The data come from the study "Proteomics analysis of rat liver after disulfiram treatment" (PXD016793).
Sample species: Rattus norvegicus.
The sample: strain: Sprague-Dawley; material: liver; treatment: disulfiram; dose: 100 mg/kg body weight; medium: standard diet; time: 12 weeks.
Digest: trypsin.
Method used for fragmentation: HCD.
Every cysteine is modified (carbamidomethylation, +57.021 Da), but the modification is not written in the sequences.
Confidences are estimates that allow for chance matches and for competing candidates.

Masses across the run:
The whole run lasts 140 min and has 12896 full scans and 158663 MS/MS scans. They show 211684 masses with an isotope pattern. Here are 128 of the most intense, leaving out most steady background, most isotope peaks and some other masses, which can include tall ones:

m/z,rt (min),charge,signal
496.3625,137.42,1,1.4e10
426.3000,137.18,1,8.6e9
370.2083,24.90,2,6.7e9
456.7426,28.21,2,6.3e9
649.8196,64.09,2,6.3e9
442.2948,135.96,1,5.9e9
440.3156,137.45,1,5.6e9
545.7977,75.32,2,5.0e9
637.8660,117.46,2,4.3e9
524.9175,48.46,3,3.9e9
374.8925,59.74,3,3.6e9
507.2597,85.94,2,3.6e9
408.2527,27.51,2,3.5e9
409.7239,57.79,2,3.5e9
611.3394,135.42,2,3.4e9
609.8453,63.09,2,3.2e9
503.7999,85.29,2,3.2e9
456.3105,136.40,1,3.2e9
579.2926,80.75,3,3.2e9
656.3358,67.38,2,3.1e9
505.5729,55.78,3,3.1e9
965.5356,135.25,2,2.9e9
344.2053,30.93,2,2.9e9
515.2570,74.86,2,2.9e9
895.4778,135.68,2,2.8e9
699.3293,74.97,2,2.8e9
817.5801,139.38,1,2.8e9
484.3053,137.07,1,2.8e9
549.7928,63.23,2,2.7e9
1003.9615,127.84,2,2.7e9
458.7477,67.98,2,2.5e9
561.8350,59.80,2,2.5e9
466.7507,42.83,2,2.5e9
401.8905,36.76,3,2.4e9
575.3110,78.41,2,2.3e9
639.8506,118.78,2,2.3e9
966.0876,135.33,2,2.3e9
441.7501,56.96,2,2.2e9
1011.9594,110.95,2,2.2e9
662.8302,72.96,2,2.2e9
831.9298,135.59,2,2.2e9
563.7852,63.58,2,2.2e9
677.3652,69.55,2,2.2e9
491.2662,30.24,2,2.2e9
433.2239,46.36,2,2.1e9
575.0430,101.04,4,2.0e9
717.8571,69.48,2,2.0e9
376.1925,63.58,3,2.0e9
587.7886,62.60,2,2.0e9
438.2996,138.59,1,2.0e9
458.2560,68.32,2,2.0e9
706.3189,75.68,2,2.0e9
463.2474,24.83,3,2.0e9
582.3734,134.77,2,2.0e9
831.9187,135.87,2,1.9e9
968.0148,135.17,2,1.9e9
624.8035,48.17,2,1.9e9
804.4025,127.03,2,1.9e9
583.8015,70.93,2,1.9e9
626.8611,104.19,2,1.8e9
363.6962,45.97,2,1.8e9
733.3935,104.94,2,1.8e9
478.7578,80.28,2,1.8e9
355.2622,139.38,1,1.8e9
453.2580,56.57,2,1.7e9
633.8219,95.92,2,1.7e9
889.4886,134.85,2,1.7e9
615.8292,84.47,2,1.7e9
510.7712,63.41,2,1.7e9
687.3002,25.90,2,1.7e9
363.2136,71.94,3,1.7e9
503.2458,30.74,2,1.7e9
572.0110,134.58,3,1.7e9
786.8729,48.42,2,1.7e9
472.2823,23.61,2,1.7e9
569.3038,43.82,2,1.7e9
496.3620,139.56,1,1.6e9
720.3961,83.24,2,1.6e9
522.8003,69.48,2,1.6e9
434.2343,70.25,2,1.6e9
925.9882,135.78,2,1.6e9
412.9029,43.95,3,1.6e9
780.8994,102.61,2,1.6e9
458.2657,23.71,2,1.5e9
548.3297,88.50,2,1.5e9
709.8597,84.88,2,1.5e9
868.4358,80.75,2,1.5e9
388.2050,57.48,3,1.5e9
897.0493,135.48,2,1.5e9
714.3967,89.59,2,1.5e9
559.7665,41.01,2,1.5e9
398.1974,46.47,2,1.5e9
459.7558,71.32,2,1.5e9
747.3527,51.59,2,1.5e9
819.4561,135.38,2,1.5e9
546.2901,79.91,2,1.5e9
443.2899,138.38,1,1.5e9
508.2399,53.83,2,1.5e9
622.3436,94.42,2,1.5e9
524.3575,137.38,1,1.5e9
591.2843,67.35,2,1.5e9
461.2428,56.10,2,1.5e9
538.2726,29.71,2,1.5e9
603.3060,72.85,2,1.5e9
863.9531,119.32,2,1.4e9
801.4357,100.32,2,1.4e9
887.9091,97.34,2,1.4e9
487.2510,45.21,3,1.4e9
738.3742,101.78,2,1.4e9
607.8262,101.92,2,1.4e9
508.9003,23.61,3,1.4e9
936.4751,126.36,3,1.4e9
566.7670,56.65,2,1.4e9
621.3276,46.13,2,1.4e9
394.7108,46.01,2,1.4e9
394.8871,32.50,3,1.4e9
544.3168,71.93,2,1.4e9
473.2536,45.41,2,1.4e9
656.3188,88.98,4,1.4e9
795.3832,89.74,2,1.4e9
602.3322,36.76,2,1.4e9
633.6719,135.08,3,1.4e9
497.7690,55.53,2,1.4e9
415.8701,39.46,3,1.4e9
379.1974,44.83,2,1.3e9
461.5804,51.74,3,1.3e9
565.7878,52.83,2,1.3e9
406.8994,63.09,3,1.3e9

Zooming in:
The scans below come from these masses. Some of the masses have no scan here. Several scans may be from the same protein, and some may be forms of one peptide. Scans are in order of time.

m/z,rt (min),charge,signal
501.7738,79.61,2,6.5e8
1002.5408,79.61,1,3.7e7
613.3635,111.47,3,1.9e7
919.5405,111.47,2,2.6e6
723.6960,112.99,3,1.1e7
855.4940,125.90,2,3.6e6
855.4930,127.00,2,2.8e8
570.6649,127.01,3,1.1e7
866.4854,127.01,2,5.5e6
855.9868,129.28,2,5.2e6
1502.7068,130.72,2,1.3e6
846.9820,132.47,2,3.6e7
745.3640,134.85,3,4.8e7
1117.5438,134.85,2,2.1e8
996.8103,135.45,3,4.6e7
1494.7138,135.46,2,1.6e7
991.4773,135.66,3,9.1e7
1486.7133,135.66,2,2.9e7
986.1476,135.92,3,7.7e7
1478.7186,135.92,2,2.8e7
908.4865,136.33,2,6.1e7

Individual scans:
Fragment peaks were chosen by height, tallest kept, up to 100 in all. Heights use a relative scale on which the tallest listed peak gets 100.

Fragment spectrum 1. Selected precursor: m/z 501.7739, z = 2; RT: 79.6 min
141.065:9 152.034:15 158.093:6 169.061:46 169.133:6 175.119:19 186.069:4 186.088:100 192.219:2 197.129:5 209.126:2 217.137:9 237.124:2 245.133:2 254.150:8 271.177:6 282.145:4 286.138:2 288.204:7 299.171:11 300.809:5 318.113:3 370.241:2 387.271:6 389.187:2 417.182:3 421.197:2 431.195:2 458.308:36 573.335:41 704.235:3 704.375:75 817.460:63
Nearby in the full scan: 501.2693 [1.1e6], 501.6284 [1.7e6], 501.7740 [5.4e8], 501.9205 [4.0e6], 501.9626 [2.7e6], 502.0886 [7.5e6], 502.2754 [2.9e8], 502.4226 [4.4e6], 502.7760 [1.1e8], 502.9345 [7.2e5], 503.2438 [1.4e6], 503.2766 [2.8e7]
Ion assignments:
  175.119 y1 +R
  288.204 y2 +I
  387.271 y3 +V
  458.308 y4 +A
  573.335 y5 +D
  704.375 y6 +M
  817.460 y7 +I
  186.088 b2 +GQ
  299.171 b3 +I
  370.241 y3-NH3
  169.061 b2-NH3
  282.145 b3-NH3
  158.093 a2
  271.177 a3
  217.137 int. IM-CO
  245.133 int. IM
  286.138 int. DAV
  318.113 int. MDA
  417.182 int. MDAV
  431.195 int. IMDA
Best candidate: GQIMDAVIR
Reliability: 99%
Protein: Catechol O-methyltransferase (Comt, P22734)

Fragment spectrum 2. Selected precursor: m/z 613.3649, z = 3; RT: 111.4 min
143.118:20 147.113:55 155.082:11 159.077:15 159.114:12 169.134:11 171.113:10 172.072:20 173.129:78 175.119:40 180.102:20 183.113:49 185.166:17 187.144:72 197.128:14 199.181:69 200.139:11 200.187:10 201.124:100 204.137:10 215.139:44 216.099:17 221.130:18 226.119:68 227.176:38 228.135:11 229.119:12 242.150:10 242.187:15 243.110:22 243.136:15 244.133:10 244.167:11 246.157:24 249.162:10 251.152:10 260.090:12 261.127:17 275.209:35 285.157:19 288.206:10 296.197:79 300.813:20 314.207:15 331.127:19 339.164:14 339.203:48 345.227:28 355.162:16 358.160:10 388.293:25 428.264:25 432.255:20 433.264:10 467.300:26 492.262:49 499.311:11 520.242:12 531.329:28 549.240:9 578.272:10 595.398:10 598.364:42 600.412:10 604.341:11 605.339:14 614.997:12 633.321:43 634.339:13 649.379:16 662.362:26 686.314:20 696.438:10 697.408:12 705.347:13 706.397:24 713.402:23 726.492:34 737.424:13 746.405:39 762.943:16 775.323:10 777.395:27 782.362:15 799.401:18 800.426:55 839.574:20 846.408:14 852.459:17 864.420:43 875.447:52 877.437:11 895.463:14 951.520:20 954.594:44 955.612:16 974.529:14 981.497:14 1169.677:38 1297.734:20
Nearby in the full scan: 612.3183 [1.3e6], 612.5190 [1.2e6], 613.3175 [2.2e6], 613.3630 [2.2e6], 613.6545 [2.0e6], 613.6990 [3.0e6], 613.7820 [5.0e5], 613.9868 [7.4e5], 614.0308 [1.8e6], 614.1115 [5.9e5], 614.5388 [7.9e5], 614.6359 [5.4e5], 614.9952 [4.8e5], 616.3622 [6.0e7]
Ion assignments:
  147.113 y1 +K
  275.209 y2 +K
  388.293 y3 +L
  726.492 y6 +IPQ
  839.574 y7 +L
  954.594 y8 +D
  1169.677 y10 +SQ
  1297.734 y12 +GA
  649.379 y12^2
  706.397 y13^2 +N
  762.943 y14^2 +L
  201.124 b2 +VT
  314.207 b3 +I
  598.364 b6 +LNG
  183.113 b2-H2O
  296.197 b3-H2O
  981.497 b10-H2O
  173.129 a2
  216.099 int. GAS
  243.110 int. NGA
  285.157 int. LNG
  331.127 int. SQD
  339.203 int. IPQ
  467.300 int. PQLK
Best candidate: VTILNGASQDLIPQLKK
Reliability: 99%
Protein: Catechol O-methyltransferase (Comt, P22734)
Probable co-eluting peptide: KFDEILEVSDGIM[Oxidation]VAR, 3+, precursor 613.32. Ions: y1 175.119, y2 246.157, y3 345.227, y4 492.262, b4 520.242, b5 633.321, y6 662.362, b6 746.405, y7 777.395, b7 875.447

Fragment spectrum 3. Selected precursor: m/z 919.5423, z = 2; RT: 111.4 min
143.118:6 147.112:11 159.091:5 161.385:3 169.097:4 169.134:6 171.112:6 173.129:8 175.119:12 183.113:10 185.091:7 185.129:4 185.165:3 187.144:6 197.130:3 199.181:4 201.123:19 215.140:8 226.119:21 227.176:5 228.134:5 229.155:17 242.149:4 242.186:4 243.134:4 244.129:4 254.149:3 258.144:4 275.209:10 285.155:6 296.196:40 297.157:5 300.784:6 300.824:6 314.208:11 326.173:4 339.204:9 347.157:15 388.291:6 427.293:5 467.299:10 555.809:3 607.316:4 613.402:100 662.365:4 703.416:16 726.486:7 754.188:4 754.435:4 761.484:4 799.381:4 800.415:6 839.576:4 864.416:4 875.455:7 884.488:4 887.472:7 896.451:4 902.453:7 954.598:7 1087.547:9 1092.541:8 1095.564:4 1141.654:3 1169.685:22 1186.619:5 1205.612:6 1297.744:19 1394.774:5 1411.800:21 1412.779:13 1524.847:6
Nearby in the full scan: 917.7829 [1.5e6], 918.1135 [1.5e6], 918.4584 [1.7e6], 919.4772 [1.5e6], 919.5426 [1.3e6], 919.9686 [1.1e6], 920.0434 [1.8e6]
Same neutral mass as scan 2, at another charge and at about the same time. Recurring here: scan 2's y1, y2, y3, y6, y7, y8, y10 and y12.
Ion assignments:
  147.112 y1 +K
  275.209 y2 +K
  388.291 y3 +L
  613.402 y5 +PQ
  726.486 y6 +I
  839.576 y7 +L
  954.598 y8 +D
  1169.685 y10 +SQ
  1297.744 y12 +GA
  1411.800 y13 +N
  201.123 b2 +VT
  314.208 b3 +I
  427.293 b4 +L
  884.488 b9
  1394.774 y13-NH3
  754.435 y14-NH3^2
  183.113 b2-H2O
  296.196 b3-H2O
  1095.564 b11-NH3
  173.129 a2
  187.144 int. TI-CO
  197.130 int. TI-H2O
  199.181 int. IL-CO
  215.140 int. TI
  226.119 int. PQ
  227.176 int. IL
  228.134 int. LN
  242.149 int. QL
  242.186 int. LK
  285.155 int. LNG
  339.204 int. IPQ
  467.299 int. PQLK
Best candidate: VTILNGASQDLIPQLKK
Reliability: 99%
Protein: Catechol O-methyltransferase (Comt, P22734)
Probable co-eluting peptide: KFDEILEVSDGIM[Oxidation]VAR, 2+, precursor 919.47. Ions: y1 175.119, y6 662.365, b7 875.455, y10 1092.541, y11 1205.612

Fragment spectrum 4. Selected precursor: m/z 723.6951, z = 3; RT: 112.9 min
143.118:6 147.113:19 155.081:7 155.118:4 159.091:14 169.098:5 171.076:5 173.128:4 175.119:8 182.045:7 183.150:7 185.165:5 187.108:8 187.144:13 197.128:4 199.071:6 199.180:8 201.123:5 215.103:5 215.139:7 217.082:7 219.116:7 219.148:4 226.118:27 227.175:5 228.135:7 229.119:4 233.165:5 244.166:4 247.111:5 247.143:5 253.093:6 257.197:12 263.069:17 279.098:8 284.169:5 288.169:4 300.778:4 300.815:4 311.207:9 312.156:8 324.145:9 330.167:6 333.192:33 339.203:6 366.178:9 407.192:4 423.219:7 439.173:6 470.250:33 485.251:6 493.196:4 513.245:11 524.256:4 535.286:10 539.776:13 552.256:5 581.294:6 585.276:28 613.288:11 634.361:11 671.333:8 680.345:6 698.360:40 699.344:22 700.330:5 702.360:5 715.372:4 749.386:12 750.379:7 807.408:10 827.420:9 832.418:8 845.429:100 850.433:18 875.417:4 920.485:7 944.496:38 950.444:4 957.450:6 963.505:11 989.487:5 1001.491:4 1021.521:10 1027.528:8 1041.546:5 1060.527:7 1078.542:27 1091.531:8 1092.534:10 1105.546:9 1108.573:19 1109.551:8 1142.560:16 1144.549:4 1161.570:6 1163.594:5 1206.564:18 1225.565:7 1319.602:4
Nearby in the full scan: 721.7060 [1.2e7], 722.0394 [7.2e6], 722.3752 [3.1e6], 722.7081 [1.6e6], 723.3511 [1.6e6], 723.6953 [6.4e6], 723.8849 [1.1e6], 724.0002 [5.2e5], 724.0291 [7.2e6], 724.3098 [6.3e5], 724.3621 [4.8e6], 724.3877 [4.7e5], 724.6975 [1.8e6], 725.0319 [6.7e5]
Ion assignments:
  147.113 y1 +K
  333.192 y2 +W
  470.250 y3 +H
  585.276 y4 +D
  698.360 y5 +L
  845.429 y6 +F
  423.219 y6^2
  944.496 y7 +V
  1091.531 y8 +M[Oxidation]
  1206.564 y9 +D
  875.417 y14^2
  257.197 b2 +KK
  535.286 b4 +YD
  634.361 b5 +V
  749.386 b6 +D
  850.433 b7 +T
  963.505 b8 +L
  1078.542 b9 +D
  539.776 b9^2
  1225.565 b10 +M[Oxidation]
  613.288 b10^2
  680.345 y5-H2O
  827.420 y6-H2O
  1027.528 y8-CH4SO
  1142.560 y9-CH4SO
  832.418 b7-H2O
  1060.527 b9-H2O
  1161.570 b10-CH4SO
  702.360 prec-CH4SO^3
  187.108 int. DV-CO
  187.144 int. TL-CO
  197.128 int. TL-H2O
  199.071 int. DT-H2O
  201.123 int. LD-CO
  215.103 int. DV
  215.139 int. TL
  217.082 int. DT
  219.116 int. M[Oxidation]V-CO
  219.148 int. VF-CO
  229.119 int. LD
  247.111 int. M[Oxidation]V
  247.143 int. VF
  253.093 int. DH
  263.069 int. DM[Oxidation]
  279.098 int. YD
  312.156 int. DTL-H2O
  324.145 int. HW
  330.167 int. DTL
  366.178 int. LDH
  407.192 int. KYD
  439.173 int. DHW
  493.196 int. YDVD
  513.245 int. FLDH
  552.256 int. LDHW
  159.091 imm(W)
  1092.534 y8 M+1
Best candidate: KKYDVDTLDM[Oxidation]VFLDHWK
Reliability: 99%
Protein: Catechol O-methyltransferase (Comt, P22734)

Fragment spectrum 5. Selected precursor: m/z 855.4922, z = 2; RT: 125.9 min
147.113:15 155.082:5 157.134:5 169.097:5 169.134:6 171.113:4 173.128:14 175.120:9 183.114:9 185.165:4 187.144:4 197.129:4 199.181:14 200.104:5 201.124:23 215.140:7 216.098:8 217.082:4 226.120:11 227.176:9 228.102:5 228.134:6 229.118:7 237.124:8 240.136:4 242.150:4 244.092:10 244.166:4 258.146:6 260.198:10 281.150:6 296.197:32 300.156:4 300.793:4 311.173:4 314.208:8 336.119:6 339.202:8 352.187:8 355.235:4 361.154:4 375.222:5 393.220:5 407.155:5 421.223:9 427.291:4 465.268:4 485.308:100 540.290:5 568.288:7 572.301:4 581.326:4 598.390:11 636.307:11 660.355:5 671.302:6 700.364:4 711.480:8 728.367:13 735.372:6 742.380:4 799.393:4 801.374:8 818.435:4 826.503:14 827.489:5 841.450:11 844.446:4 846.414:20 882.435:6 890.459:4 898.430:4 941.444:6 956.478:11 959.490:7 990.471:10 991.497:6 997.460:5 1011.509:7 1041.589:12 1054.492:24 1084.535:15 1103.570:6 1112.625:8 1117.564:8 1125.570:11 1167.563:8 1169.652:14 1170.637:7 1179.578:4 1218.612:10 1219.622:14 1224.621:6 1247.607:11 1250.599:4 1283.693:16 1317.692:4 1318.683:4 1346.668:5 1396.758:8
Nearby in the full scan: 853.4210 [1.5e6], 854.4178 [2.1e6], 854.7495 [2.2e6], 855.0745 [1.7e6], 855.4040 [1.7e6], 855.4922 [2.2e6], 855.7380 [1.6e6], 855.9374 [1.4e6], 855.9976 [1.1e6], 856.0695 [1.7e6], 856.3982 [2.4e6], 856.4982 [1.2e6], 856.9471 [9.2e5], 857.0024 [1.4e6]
Relative to scan 3, this peptide measures about 128.10 Da lighter. Recurring here: that scan's b2, b3, b4 and y1. Shifted by that mass: scan 3's y3 to 260.198 (y2 here), y5 to 485.308 (y4 here), y6 to 598.390 (y5 here), y7 to 711.480 (y6 here), y8 to 826.503 (y7 here).
Ion assignments:
  147.113 y1 +K
  260.198 y2 +L
  485.308 y4 +PQ
  598.390 y5 +I
  711.480 y6 +L
  826.503 y7 +D
  1041.589 y9 +SQ
  1112.625 y10 +A
  1169.652 y11 +G
  1283.693 y12 +N
  1396.758 y13 +L
  201.124 b2 +VT
  314.208 b3 +I
  427.291 b4 +L
  183.114 b2-H2O
  296.197 b3-H2O
  581.326 b6-NH3
  173.128 a2
  216.098 int. GAS
  339.202 int. IPQ
Best candidate: VTILNGASQDLIPQLK
Reliability: 99%
Protein: Catechol O-methyltransferase (Comt, P22734)
Probable co-eluting peptide: ILQSSSEVGYDAM[Oxidation]LGDFVNM[Oxidation]VEK, 3+, precursor 855.40. Ions: b2 227.176, b3 355.235, y3 375.222, y6 735.372, b8 844.446, y7 882.435, y8 997.460, y9 1054.492

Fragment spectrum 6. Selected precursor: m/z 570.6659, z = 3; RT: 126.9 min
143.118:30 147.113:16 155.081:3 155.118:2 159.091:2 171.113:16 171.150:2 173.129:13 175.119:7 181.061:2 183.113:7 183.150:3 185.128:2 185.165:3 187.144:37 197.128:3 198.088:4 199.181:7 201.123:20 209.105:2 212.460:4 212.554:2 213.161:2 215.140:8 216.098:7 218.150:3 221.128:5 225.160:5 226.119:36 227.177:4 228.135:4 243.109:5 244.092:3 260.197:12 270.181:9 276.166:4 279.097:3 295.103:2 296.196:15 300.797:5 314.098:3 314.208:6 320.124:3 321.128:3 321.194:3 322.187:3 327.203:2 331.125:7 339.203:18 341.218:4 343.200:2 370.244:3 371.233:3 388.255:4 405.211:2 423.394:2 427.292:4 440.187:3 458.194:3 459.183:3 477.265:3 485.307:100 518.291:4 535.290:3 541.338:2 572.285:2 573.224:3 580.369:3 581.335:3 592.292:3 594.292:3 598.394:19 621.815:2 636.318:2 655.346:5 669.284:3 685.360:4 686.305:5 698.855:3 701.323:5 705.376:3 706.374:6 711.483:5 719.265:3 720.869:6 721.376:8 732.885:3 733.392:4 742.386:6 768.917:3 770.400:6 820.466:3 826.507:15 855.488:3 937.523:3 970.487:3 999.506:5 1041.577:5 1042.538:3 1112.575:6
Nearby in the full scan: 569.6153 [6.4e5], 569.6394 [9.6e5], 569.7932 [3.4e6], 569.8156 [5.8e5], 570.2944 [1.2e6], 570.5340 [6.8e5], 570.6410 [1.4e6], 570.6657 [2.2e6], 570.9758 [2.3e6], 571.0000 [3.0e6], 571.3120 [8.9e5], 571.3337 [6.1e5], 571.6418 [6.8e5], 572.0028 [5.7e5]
The same neutral mass as scan 5, at another charge. Recurring here: scan 5's b4, y1, y2, y4, y5, y6, y7 and y9.
Ion assignments:
  147.113 y1 +K
  260.197 y2 +L
  388.255 y3 +Q
  485.307 y4 +P
  598.394 y5 +I
  711.483 y6 +L
  826.507 y7 +D
  1041.577 y9 +SQ
  201.123 b2 +VT
  314.208 b3 +I
  427.292 b4 +L
  541.338 b5 +N
  999.506 b10
  370.244 y3-H2O
  371.233 y3-NH3
  937.523 y8-NH3
  183.113 b2-H2O
  296.196 b3-H2O
  581.335 b6-NH3
  173.129 a2
  855.488 prec^2
  198.088 int. GAS-H2O
  216.098 int. GAS
  243.109 int. NGA
  331.125 int. SQD
  339.203 int. IPQ
  341.218 int. ILN
Best candidate: VTILNGASQDLIPQLK
Reliability: 99%
Protein: Catechol O-methyltransferase (Comt, P22734)

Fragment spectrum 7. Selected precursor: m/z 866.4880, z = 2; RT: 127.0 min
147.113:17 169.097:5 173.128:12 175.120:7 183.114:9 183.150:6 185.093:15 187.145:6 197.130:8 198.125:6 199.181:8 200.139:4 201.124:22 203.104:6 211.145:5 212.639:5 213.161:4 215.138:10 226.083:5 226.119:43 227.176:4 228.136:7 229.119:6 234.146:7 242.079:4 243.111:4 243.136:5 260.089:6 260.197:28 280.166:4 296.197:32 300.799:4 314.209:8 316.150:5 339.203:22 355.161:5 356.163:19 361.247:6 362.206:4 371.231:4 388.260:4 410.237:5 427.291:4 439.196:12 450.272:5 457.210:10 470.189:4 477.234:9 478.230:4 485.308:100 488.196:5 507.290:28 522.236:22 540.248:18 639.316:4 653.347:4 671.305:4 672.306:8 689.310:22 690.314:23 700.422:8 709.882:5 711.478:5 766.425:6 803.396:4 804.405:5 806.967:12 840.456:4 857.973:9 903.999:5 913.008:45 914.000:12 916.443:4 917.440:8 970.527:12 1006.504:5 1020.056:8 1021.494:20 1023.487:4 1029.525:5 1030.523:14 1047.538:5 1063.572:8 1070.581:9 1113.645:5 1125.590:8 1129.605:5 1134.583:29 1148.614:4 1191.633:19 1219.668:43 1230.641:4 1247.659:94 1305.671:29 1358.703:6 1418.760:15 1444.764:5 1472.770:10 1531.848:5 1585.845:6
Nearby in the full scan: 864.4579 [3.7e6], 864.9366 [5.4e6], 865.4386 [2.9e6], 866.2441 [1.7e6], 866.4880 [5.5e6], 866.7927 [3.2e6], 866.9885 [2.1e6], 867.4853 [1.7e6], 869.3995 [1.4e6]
Relative to scan 6, this peptide measures about 21.99 Da heavier. The peaks in common include scan 6's b2, b3, b4, y1, y2, y3, y4 and y6. Shifted by that mass: scan 6's b10 to 1021.494, y9 to 1063.572.
Ion assignments:
  147.113 y1 +K
  260.197 y2 +L
  388.260 y3 +Q
  485.308 y4 +P
  711.478 y6 +LI
  1063.572 y9 +SQD[Cation:Na]
  1191.633 y11 +GA
  1305.671 y12 +N
  653.347 y12^2
  1418.760 y13 +L
  709.882 y13^2
  1531.848 y14 +I
  766.425 y14^2
  201.124 b2 +VT
  314.209 b3 +I
  427.291 b4 +L
  1021.494 b10
  1134.583 b11 +L
  1247.659 b12 +I
  1472.770 b14 +PQ
  1585.845 b15 +L
  371.231 y3-NH3
  183.114 b2-H2O
  296.197 b3-H2O
  1230.641 b12-NH3
  173.128 a2
  1219.668 a12
  857.973 prec-NH3^2
  183.150 int. IP-CO
  187.145 int. TI-CO
  197.130 int. TI-H2O
  198.125 int. PQ-CO
  199.181 int. IL-CO
  200.139 int. LN-CO
  211.145 int. IP
  215.138 int. TI
  226.119 int. PQ
  227.176 int. IL
  228.136 int. LN
  243.111 int. NGA
  339.203 int. IPQ
Best candidate: VTILNGASQDLIPQLK with a sodium ion in place of a proton (+21.982 Da) (unlocalised)
Reliability: 90%
Protein: Catechol O-methyltransferase (Comt, P22734)

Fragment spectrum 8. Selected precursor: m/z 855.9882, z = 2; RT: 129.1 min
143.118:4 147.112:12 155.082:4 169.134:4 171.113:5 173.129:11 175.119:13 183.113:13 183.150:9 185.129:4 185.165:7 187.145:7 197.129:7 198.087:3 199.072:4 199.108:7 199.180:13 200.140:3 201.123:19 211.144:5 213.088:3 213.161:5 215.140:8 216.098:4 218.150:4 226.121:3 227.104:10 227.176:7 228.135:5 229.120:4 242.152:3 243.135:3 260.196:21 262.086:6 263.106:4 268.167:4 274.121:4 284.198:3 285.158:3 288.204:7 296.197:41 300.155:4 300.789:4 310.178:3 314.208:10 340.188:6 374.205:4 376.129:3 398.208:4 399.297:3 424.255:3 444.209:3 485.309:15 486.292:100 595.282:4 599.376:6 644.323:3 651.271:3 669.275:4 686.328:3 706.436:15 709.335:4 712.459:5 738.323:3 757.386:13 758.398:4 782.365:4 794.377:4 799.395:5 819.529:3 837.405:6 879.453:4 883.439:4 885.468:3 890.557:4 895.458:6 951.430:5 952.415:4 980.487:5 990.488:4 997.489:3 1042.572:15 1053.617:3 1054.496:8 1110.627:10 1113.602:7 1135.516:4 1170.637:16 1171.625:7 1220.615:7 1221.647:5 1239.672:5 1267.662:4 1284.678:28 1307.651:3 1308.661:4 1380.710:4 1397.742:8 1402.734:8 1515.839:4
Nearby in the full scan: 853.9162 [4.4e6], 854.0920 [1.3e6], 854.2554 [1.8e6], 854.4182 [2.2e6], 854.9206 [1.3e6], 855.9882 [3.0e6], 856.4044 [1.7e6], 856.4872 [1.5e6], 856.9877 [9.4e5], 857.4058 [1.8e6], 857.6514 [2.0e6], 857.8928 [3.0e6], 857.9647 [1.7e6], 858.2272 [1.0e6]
Relative to scan 6, this peptide measures about 0.99 Da heavier. Shared peaks include scan 6's b2, b3, y1 and y2. Moved by the same mass: that scan's y4 to 486.292, y5 to 599.376, y6 to 712.459, y9 to 1042.572.
Ion assignments:
  147.112 y1 +K
  260.196 y2 +L
  486.292 y4 +PQ[Deamidated]
  599.376 y5 +I
  712.459 y6 +L
  1042.572 y9 +SQD
  1113.602 y10 +A
  1170.637 y11 +G
  1284.678 y12 +N
  201.123 b2 +VT
  314.208 b3 +I
  1267.662 y12-NH3
  183.113 b2-H2O
  296.197 b3-H2O
  173.129 a2
  183.150 int. IP-CO
  187.145 int. TI-CO
  197.129 int. TI-H2O
  198.087 int. SQ-H2O
  199.108 int. PQ[Deamidated]-CO
  199.180 int. IL-CO
  200.140 int. LN-CO
  211.144 int. IP
  215.140 int. TI
  216.098 int. SQ
  227.104 int. PQ[Deamidated]
  227.176 int. IL
  228.135 int. LN
  229.120 int. DL
  243.135 int. Q[Deamidated]L
  285.158 int. LNG
  340.188 int. IPQ[Deamidated]
  444.209 int. SQDL
Best candidate: VTILNGASQDLIPQ[Deamidated]LK
Reliability: 98%
Protein: Catechol O-methyltransferase (Comt, P22734)

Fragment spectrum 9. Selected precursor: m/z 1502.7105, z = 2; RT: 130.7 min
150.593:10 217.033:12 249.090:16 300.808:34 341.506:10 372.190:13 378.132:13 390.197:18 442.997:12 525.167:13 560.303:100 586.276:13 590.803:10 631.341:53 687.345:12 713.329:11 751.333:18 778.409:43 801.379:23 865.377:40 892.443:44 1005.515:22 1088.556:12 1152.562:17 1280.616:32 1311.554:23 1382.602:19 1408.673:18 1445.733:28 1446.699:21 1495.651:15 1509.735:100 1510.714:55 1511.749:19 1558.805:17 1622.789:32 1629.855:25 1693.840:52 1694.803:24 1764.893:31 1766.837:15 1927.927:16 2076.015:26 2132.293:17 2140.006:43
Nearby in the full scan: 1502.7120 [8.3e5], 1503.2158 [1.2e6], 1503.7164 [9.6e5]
Ion assignments:
  390.197 y3 +QDK
  560.303 y5 +GL
  631.341 y6 +A
  778.409 y7 +F
  892.443 y8 +N
  1152.562 y10 +M[Oxidation]L
  1280.616 y11 +Q
  1408.673 y12 +Q
  1509.735 y13 +T
  1622.789 y14 +I
  1693.840 y15 +A
  1764.893 y16 +A
  1927.927 y17 +Y
  2140.006 y19 +PD
  751.333 b6
  865.377 b7 +N
  1311.554 b11
  1382.602 b12 +A
  1495.651 b13 +I
  372.190 y3-H2O
  1445.733 y13-CH4SO
  1629.855 y15-CH4SO
  525.167 int. TM[Dioxidation]EM
Best candidate: LLTM[Dioxidation]EMNPDYAAITQQM[Oxidation]LNFAGLQDK
Reliability: 60%
Alternative assignments: LLTMEM[Dioxidation]NPDYAAITQQM[Oxidation]LNFAGLQDK - 30%
The peaks do not settle the modification site.
Protein: Catechol O-methyltransferase (Comt, P22734)

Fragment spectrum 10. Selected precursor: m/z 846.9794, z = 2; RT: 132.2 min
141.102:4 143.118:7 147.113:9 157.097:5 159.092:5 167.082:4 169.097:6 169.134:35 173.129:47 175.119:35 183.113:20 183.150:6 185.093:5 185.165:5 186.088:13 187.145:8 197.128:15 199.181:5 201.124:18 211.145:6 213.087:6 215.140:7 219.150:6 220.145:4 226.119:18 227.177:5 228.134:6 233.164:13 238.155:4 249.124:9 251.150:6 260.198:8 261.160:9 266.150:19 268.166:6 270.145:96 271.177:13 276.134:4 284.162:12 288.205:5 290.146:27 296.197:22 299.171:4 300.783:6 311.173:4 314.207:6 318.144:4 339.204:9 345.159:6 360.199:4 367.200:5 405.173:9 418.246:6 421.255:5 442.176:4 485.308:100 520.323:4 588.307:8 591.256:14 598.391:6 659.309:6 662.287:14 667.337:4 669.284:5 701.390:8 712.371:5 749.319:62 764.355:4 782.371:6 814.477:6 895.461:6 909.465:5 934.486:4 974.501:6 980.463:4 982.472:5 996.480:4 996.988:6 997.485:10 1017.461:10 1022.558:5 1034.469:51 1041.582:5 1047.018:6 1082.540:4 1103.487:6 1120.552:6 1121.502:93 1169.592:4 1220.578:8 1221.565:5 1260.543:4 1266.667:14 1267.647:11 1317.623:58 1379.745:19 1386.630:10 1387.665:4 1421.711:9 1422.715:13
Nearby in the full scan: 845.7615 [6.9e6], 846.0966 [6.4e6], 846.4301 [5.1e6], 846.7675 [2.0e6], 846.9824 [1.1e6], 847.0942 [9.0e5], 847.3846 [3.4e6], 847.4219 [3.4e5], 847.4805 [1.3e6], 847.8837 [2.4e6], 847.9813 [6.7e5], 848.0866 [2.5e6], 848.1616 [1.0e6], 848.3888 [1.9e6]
Against scan 5, this peptide measures about 17.03 Da lighter. Recurring here: that scan's b2, b3, y1, y2, y4, y5 and y9. Moved by the same mass: scan 5's y12 to 1266.667, y13 to 1379.745.
Ion assignments:
  147.113 y1 +K
  260.198 y2 +L
  485.308 y4 +PQ
  598.391 y5 +I
  1041.582 y9
  1266.667 y12 +N[Ammonia-loss]GA
  1379.745 y13 +L
  201.124 b2 +VT
  314.207 b3 +I
  982.472 b10
  183.113 b2-H2O
  296.197 b3-H2O
  173.129 a2
  339.204 int. IPQ
Best candidate: VTILN[Ammonia-loss]GASQDLIPQLK
Reliability: 65%
Protein: Catechol O-methyltransferase (Comt, P22734), if the peptide is right

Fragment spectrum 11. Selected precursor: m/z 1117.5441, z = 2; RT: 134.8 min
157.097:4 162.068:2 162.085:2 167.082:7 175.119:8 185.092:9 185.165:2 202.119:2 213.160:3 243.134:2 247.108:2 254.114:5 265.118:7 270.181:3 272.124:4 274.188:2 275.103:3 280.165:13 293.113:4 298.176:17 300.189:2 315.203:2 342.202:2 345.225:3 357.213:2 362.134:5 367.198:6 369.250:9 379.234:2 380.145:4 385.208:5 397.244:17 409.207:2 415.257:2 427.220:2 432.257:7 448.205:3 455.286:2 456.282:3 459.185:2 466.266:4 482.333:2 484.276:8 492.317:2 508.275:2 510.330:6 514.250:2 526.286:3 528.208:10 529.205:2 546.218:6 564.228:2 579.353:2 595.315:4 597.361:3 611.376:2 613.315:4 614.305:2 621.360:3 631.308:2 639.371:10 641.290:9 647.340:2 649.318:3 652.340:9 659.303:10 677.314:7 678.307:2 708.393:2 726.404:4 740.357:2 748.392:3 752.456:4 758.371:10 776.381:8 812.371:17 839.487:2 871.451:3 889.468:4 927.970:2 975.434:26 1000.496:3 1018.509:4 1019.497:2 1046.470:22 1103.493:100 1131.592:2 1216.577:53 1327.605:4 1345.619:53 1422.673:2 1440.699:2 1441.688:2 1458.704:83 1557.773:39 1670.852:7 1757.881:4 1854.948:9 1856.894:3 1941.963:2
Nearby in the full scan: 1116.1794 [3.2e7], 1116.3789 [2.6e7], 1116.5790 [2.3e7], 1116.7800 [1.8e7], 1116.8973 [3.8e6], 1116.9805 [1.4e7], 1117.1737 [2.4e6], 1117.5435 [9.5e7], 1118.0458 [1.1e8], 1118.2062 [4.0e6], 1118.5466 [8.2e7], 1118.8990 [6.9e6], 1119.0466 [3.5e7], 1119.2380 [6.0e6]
Ion assignments:
  175.119 y1 +R
  274.188 y2 +V
  345.225 y3 +A
  432.257 y4 +S
  595.315 y5 +Y
  652.340 y6 +G
  812.371 y7 +C
  975.434 y8 +Y
  1046.470 y9 +A
  1103.493 y10 +G
  1216.577 y11 +L
  1345.619 y12 +E
  1458.704 y13 +L
  1557.773 y14 +V
  1670.852 y15 +L
  1757.881 y16 +S
  1854.948 y17 +P
  927.970 y17^2
  1941.963 y18 +S
  293.113 b2 +EY
  380.145 b3 +S
  564.228 b5 +PS
  677.314 b6 +L
  776.381 b7 +V
  889.468 b8 +L
  1018.509 b9 +E
  1131.592 b10 +L
  1327.605 y12-H2O
  1440.699 y13-H2O
  1441.688 y13-NH3
  275.103 b2-H2O
  362.134 b3-H2O
  459.185 b4-H2O
  546.218 b5-H2O
  659.303 b6-H2O
  758.371 b7-H2O
  871.451 b8-H2O
  1000.496 b9-H2O
  265.118 a2
  649.318 a6
  748.392 a7
  157.097 int. SP-CO
  167.082 int. SP-H2O
  185.092 int. SP
  185.165 int. LV-CO
  213.160 int. LV
  243.134 int. LE
  254.114 int. SPS-H2O
  272.124 int. SPS
  280.165 int. PSL-H2O
  298.176 int. PSL
  300.189 int. SLV
  342.202 int. VLE
  385.208 int. SPSL
  397.244 int. PSLV
  455.286 int. LVLE
  510.330 int. PSLVL
  639.371 int. PSLVLE
Best candidate: EYSPSLVLELGAYCGYSAVR
Reliability: 99%
Protein: Catechol O-methyltransferase (Comt, P22734)

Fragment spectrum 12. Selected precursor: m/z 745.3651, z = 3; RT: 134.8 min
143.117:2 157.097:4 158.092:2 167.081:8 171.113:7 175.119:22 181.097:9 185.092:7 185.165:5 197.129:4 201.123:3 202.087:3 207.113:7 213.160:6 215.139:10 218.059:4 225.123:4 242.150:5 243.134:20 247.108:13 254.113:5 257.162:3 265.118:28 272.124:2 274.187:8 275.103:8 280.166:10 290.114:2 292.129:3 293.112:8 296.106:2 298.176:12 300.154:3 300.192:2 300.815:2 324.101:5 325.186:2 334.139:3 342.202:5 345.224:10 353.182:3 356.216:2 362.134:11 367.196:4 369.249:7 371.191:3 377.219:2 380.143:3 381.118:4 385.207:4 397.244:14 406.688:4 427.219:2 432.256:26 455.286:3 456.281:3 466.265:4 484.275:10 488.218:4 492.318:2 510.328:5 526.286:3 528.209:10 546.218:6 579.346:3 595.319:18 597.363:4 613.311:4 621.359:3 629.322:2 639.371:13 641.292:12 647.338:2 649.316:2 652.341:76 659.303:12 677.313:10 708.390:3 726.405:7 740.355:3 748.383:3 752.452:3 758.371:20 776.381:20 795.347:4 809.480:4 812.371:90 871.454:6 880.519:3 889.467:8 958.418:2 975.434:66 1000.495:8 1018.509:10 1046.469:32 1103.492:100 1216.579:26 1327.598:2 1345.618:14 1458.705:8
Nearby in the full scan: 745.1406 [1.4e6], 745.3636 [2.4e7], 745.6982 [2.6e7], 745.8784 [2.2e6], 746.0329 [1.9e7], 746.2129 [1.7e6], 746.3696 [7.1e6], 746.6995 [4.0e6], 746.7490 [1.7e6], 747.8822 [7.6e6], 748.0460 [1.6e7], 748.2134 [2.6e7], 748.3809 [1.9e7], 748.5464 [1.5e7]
The same neutral mass as scan 11, at another charge and at about the same time. Shared peaks include that scan's y6, y7, y8, y9, y10, y11, y12 and y13.
Ion assignments:
  175.119 y1 +R
  274.187 y2 +V
  345.224 y3 +A
  432.256 y4 +S
  595.319 y5 +Y
  652.341 y6 +G
  812.371 y7 +C
  406.688 y7^2
  975.434 y8 +Y
  488.218 y8^2
  1046.469 y9 +A
  1103.492 y10 +G
  1216.579 y11 +L
  1345.618 y12 +E
  1458.705 y13 +L
  293.112 b2 +EY
  380.143 b3 +S
  677.313 b6 +PSL
  776.381 b7 +V
  889.467 b8 +L
  1018.509 b9 +E
  158.092 y1-NH3
  257.162 y2-NH3
  795.347 y7-NH3
  1327.598 y12-H2O
  275.103 b2-H2O
  362.134 b3-H2O
  546.218 b5-H2O
  659.303 b6-H2O
  758.371 b7-H2O
  871.454 b8-H2O
  1000.495 b9-H2O
  265.118 a2
  649.316 a6
  748.383 a7
  143.117 int. LG-CO
  157.097 int. SP-CO
  167.081 int. SP-H2O
  171.113 int. LG
  185.092 int. SP
  185.165 int. LV-CO
  201.123 int. SL
  213.160 int. LV
  215.139 int. LE-CO
  218.059 int. CG
  225.123 int. LE-H2O
  242.150 int. LGA
  243.134 int. LE
  254.113 int. SPS-H2O
  272.124 int. SPS
  280.166 int. PSL-H2O
  292.129 int. GAY
  296.106 int. YC-CO
  298.176 int. PSL
  300.154 int. ELG
  300.192 int. SLV
  324.101 int. YC
  342.202 int. VLE
  356.216 int. LEL
  371.191 int. ELGA
  385.207 int. SPSL
  397.244 int. PSLV
  455.286 int. LVLE
  510.328 int. PSLVL
  639.371 int. PSLVLE
Best candidate: EYSPSLVLELGAYCGYSAVR
Reliability: 99%
Protein: Catechol O-methyltransferase (Comt, P22734)

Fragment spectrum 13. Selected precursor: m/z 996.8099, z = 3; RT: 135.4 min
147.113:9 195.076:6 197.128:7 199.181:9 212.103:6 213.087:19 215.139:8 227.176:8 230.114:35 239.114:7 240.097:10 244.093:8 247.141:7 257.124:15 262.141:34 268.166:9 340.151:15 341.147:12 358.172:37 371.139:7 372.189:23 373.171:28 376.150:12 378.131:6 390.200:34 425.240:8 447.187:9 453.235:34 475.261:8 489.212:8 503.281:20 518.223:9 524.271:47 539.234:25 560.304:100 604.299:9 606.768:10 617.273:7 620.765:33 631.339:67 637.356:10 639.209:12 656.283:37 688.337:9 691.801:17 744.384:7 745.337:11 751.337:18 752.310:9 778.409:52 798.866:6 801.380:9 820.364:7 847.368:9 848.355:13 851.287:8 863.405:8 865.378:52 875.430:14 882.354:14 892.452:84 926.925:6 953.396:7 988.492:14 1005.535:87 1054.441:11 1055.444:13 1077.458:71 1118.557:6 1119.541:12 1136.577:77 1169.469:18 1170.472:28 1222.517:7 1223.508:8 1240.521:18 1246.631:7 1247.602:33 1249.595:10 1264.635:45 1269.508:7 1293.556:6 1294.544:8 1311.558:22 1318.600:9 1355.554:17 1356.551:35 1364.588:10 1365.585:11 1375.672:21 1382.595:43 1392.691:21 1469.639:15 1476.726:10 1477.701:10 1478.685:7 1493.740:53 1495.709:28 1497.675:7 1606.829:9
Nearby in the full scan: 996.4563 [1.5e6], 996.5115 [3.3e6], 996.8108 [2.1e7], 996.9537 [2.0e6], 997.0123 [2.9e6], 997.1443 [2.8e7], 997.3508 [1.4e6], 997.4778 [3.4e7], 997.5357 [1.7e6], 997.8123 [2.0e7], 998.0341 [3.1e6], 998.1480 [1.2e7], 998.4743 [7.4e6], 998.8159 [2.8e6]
Ion assignments:
  147.113 y1 +K
  262.141 y2 +D
  390.200 y3 +Q
  503.281 y4 +L
  560.304 y5 +G
  631.339 y6 +A
  778.409 y7 +F
  892.452 y8 +N
  1005.535 y9 +L
  1136.577 y10 +M
  1264.635 y11 +Q
  1392.691 y12 +Q
  1493.740 y13 +T
  1606.829 y14 +I
  1119.541 y20^2
  227.176 b2 +LL
  475.261 b4 +TM[Oxidation]
  604.299 b5 +E
  751.337 b6 +M[Oxidation]
  865.378 b7 +N
  1077.458 b9 +PD
  1240.521 b10 +Y
  1311.558 b11 +A
  1382.595 b12 +A
  372.189 y3-H2O
  373.171 y3-NH3
  875.430 y8-NH3
  1118.557 y10-H2O
  1246.631 y11-H2O
  1247.602 y11-NH3
  1375.672 y12-NH3
  688.337 y12-NH3^2
  1476.726 y13-NH3
  801.380 b7-CH4SO
  847.368 b7-H2O
  848.355 b7-NH3
  1222.517 b10-H2O
  1293.556 b11-H2O
  1294.544 b11-NH3
  1318.600 b12-CH4SO
  1364.588 b12-H2O
  199.181 a2
  197.128 int. LT-H2O
  212.103 int. NP
  213.087 int. PD
  215.139 int. LT
  230.114 int. TQ
  244.093 int. QD
  257.124 int. QQ
  358.172 int. TQQ
  376.150 int. PDY
  378.131 int. TM[Oxidation]E
  447.187 int. PDYA
  489.212 int. TQQM
  518.223 int. PDYAA
  1365.585 b12-H2O M+1
Best candidate: LLTM[Oxidation]EM[Oxidation]NPDYAAITQQMLNFAGLQDK
Reliability: 99%
Protein: Catechol O-methyltransferase (Comt, P22734)

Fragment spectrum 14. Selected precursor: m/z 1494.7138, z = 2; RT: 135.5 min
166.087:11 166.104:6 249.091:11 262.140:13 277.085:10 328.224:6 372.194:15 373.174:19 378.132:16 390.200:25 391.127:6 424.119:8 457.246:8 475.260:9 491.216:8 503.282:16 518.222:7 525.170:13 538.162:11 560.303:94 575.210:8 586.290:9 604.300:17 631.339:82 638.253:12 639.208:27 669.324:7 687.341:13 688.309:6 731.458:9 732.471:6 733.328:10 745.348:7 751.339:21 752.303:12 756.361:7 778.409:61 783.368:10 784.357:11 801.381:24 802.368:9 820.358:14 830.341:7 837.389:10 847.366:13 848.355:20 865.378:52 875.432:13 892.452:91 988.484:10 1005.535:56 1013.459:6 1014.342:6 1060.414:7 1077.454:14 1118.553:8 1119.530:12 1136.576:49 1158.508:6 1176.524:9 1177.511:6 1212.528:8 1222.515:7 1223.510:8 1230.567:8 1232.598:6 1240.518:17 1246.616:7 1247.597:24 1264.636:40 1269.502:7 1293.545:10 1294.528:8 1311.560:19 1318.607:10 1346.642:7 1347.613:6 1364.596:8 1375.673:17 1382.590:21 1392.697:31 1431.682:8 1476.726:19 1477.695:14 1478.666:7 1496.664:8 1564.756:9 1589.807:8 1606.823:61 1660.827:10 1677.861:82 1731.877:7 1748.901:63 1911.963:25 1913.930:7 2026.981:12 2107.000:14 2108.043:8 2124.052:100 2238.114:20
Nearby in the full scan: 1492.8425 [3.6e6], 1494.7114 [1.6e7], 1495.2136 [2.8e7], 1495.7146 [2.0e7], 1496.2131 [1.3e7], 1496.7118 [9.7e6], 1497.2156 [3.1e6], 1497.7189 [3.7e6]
The same neutral mass as scan 13, in a different charge state and at about the same time. Shared peaks include scan 13's y6, y7, y8, y9, y10, y11, y12 and y14.
Ion assignments:
  262.140 y2 +DK
  390.200 y3 +Q
  503.282 y4 +L
  560.303 y5 +G
  631.339 y6 +A
  778.409 y7 +F
  892.452 y8 +N
  1005.535 y9 +L
  1136.576 y10 +M
  1264.636 y11 +Q
  1392.697 y12 +Q
  1606.823 y14 +IT
  1677.861 y15 +A
  1748.901 y16 +A
  1911.963 y17 +Y
  2026.981 y18 +D
  2124.052 y19 +P
  2238.114 y20 +N
  328.224 b3 +LLT
  475.260 b4 +M[Oxidation]
  604.300 b5 +E
  751.339 b6 +M[Oxidation]
  865.378 b7 +N
  1077.454 b9 +PD
  1240.518 b10 +Y
  1311.560 b11 +A
  1382.590 b12 +A
  373.174 y3-NH3
  875.432 y8-NH3
  1118.553 y10-H2O
  1246.616 y11-H2O
  1247.597 y11-NH3
  1375.673 y12-NH3
  1476.726 y13-NH3
  1589.807 y14-NH3
  1660.827 y15-NH3
  1731.877 y16-NH3
  2107.000 y19-NH3
  457.246 b4-H2O
  586.290 b5-H2O
  687.341 b6-CH4SO
  733.328 b6-H2O
  801.381 b7-CH4SO
  847.366 b7-H2O
  848.355 b7-NH3
  1013.459 b9-CH4SO
  1176.524 b10-CH4SO
  1222.515 b10-H2O
  1223.510 b10-NH3
  1293.545 b11-H2O
  1294.528 b11-NH3
  1318.607 b12-CH4SO
  1364.596 b12-H2O
  1431.682 b13-CH4SO
  1478.666 b13-NH3
  837.389 a7
  1212.528 a10
  249.091 int. TM[Oxidation]
  277.085 int. M[Oxidation]E
  378.132 int. TM[Oxidation]E
  391.127 int. EM[Oxidation]N
  424.119 int. M[Oxidation]EM[Oxidation]
  491.216 int. LTM[Oxidation]E
  518.222 int. PDYAA
  525.170 int. TM[Oxidation]EM[Oxidation]
  538.162 int. M[Oxidation]EM[Oxidation]N
Best candidate: LLTM[Oxidation]EM[Oxidation]NPDYAAITQQMLNFAGLQDK
Reliability: 99%
Protein: Catechol O-methyltransferase (Comt, P22734)

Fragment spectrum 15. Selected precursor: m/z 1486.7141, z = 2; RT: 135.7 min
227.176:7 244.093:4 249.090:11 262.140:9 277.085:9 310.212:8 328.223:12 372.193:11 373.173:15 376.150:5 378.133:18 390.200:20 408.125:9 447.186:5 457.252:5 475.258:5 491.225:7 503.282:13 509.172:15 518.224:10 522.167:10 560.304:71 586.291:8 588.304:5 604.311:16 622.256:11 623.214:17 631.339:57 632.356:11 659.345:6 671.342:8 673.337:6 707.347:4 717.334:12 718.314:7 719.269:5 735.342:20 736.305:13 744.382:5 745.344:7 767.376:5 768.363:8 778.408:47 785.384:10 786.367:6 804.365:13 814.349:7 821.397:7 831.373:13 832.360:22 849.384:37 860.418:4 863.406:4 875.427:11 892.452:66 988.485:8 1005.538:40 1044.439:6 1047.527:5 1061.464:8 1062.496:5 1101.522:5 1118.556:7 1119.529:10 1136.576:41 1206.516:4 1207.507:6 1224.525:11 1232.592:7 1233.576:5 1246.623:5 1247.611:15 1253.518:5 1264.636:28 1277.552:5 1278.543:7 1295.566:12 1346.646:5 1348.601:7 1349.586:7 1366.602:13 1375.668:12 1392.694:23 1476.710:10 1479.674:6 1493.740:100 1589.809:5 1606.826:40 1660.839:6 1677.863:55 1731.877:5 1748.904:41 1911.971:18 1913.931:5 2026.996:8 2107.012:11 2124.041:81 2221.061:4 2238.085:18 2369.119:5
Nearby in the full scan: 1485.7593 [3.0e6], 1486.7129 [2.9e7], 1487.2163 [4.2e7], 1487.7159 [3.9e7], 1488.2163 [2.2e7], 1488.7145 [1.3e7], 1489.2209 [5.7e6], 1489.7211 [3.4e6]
Compared with scan 13, this peptide measures about 15.99 Da lighter. Shared peaks include that scan's y7, y8, y9, y10, y11, y12, y13 and y14. Moved by the same mass: that scan's b6 to 735.342, b7 to 849.384, b9 to 1061.464, b10 to 1224.525, b11 to 1295.566.
Ion assignments:
  262.140 y2 +DK
  390.200 y3 +Q
  503.282 y4 +L
  560.304 y5 +G
  631.339 y6 +A
  778.408 y7 +F
  892.452 y8 +N
  1005.538 y9 +L
  1136.576 y10 +M
  1264.636 y11 +Q
  1392.694 y12 +Q
  1493.740 y13 +T
  1606.826 y14 +I
  1677.863 y15 +A
  1748.904 y16 +A
  1911.971 y17 +Y
  2026.996 y18 +D
  2124.041 y19 +P
  2238.085 y20 +N
  2369.119 y21 +M
  227.176 b2 +LL
  328.223 b3 +T
  475.258 b4 +M[Oxidation]
  735.342 b6 +EM
  849.384 b7 +N
  1061.464 b9 +PD
  1224.525 b10 +Y
  1295.566 b11 +A
  1366.602 b12 +A
  1479.674 b13 +I
  373.173 y3-NH3
  875.427 y8-NH3
  1246.623 y11-H2O
  1247.611 y11-NH3
  1375.668 y12-NH3
  1476.710 y13-NH3
  1589.809 y14-NH3
  1660.839 y15-NH3
  1731.877 y16-NH3
  2107.012 y19-NH3
  2221.061 y20-NH3
  310.212 b3-H2O
  457.252 b4-H2O
  586.291 b5-H2O
  671.342 b6-CH4SO
  717.334 b6-H2O
  785.384 b7-CH4SO
  831.373 b7-H2O
  832.360 b7-NH3
  1044.439 b9-NH3
  1206.516 b10-H2O
  1207.507 b10-NH3
  1277.552 b11-H2O
  1278.543 b11-NH3
  1348.601 b12-H2O
  1349.586 b12-NH3
  707.347 a6
  244.093 int. QD
  249.090 int. TM[Oxidation]
  277.085 int. M[Oxidation]E
  376.150 int. PDY
  378.133 int. TM[Oxidation]E
  408.125 int. M[Oxidation]EM
  447.186 int. PDYA
  509.172 int. TM[Oxidation]EM
  518.224 int. PDYAA
  522.167 int. M[Oxidation]EMN
Best candidate: LLTM[Oxidation]EMNPDYAAITQQMLNFAGLQDK
Reliability: 99%
Protein: Catechol O-methyltransferase (Comt, P22734)

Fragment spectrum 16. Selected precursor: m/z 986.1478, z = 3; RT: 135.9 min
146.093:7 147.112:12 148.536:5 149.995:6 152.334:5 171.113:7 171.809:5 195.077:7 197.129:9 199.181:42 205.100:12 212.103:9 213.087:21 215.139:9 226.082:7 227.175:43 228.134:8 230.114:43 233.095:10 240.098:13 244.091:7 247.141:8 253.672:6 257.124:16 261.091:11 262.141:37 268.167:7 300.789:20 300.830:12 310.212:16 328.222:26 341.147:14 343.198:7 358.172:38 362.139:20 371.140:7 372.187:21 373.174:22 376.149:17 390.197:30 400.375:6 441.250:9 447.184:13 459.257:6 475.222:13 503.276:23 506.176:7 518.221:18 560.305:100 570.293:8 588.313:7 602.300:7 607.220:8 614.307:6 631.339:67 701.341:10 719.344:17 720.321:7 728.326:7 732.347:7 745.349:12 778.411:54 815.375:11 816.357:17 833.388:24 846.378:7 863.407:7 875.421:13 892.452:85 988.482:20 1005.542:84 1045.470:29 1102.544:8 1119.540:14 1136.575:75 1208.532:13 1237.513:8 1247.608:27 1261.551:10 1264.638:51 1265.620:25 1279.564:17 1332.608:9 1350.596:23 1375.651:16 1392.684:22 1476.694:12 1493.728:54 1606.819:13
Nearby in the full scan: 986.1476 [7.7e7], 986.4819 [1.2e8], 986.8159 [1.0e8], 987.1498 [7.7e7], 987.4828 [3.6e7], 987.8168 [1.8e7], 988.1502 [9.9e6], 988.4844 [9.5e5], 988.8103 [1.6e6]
Compared with scan 15, this peptide measures about 15.99 Da lighter. Recurring here: scan 15's y7, y8, y9, y10, y11, y12, y13 and y14. Shifted by that mass: that scan's b4 to 459.257, b6 to 719.344, b7 to 833.388, b9 to 1045.470, b10 to 1208.532.
Ion assignments:
  147.112 y1 +K
  262.141 y2 +D
  390.197 y3 +Q
  503.276 y4 +L
  560.305 y5 +G
  631.339 y6 +A
  778.411 y7 +F
  892.452 y8 +N
  1005.542 y9 +L
  1136.575 y10 +M
  1264.638 y11 +Q
  1392.684 y12 +Q
  1493.728 y13 +T
  1606.819 y14 +I
  1119.540 y20^2
  227.175 b2 +LL
  328.222 b3 +T
  459.257 b4 +M
  588.313 b5 +E
  719.344 b6 +M
  833.388 b7 +N
  1045.470 b9 +PD
  1208.532 b10 +Y
  1279.564 b11 +A
  1350.596 b12 +A
  372.187 y3-H2O
  373.174 y3-NH3
  614.307 y6-NH3
  875.421 y8-NH3
  1247.608 y11-NH3
  1375.651 y12-NH3
  1476.694 y13-NH3
  310.212 b3-H2O
  441.250 b4-H2O
  570.293 b5-H2O
  701.341 b6-H2O
  815.375 b7-H2O
  816.357 b7-NH3
  1261.551 b11-H2O
  1332.608 b12-H2O
  199.181 a2
  171.113 int. GL
  197.129 int. LT-H2O
  205.100 int. TM-CO
  212.103 int. NP
  213.087 int. PD
  215.139 int. LT
  228.134 int. LN
  230.114 int. TQ
  233.095 int. TM
  244.091 int. QD
  257.124 int. QQ
  261.091 int. ME
  343.198 int. ITQ
  358.172 int. TQQ
  362.139 int. TME
  376.149 int. PDY
  447.184 int. PDYA
  475.222 int. LTME
  506.176 int. MEMN
  518.221 int. PDYAA
Best candidate: LLTMEMNPDYAAITQQMLNFAGLQDK
Reliability: 99%
Protein: Catechol O-methyltransferase (Comt, P22734)

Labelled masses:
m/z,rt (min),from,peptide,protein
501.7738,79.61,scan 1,GQIMDAVIR,Comt
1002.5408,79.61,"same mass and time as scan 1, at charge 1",GQIMDAVIR,Comt
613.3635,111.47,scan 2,VTILNGASQDLIPQLKK,Comt
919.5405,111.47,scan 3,VTILNGASQDLIPQLKK,Comt
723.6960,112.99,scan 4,KKYDVDTLDM[Oxidation]VFLDHWK,Comt
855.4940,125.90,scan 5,VTILNGASQDLIPQLK,Comt
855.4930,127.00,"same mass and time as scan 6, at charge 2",VTILNGASQDLIPQLK,Comt
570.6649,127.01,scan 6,VTILNGASQDLIPQLK,Comt
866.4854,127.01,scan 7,VTILNGASQDLIPQLK with a sodium ion in place of a proton (+21.982 Da) (unlocalised),Comt
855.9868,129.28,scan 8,VTILNGASQDLIPQ[Deamidated]LK,Comt
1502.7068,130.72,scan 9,LLTM[Dioxidation]EMNPDYAAITQQM[Oxidation]LNFAGLQDK (site uncertain),Comt
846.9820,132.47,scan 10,VTILN[Ammonia-loss]GASQDLIPQLK (uncertain),"Comt, if the peptide is right"
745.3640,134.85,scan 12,EYSPSLVLELGAYCGYSAVR,Comt
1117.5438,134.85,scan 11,EYSPSLVLELGAYCGYSAVR,Comt
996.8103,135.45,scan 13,LLTM[Oxidation]EM[Oxidation]NPDYAAITQQMLNFAGLQDK,Comt
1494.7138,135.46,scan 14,LLTM[Oxidation]EM[Oxidation]NPDYAAITQQMLNFAGLQDK,Comt
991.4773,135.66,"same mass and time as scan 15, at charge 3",LLTM[Oxidation]EMNPDYAAITQQMLNFAGLQDK,Comt
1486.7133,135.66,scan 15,LLTM[Oxidation]EMNPDYAAITQQMLNFAGLQDK,Comt
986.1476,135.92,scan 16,LLTMEMNPDYAAITQQMLNFAGLQDK,Comt
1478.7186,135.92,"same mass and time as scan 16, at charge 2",LLTMEMNPDYAAITQQMLNFAGLQDK,Comt
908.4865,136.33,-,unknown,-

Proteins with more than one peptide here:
- Scans 1, 2, 3, 4, 5, 6, 7, 8, 9, 11, 12, 13, 14, 15 and 16: 6 peptides of Catechol O-methyltransferase (Comt, P22734). These scans cover residues 90-118 and 129-187 of its 264 residues. Scan 10 may belong here too.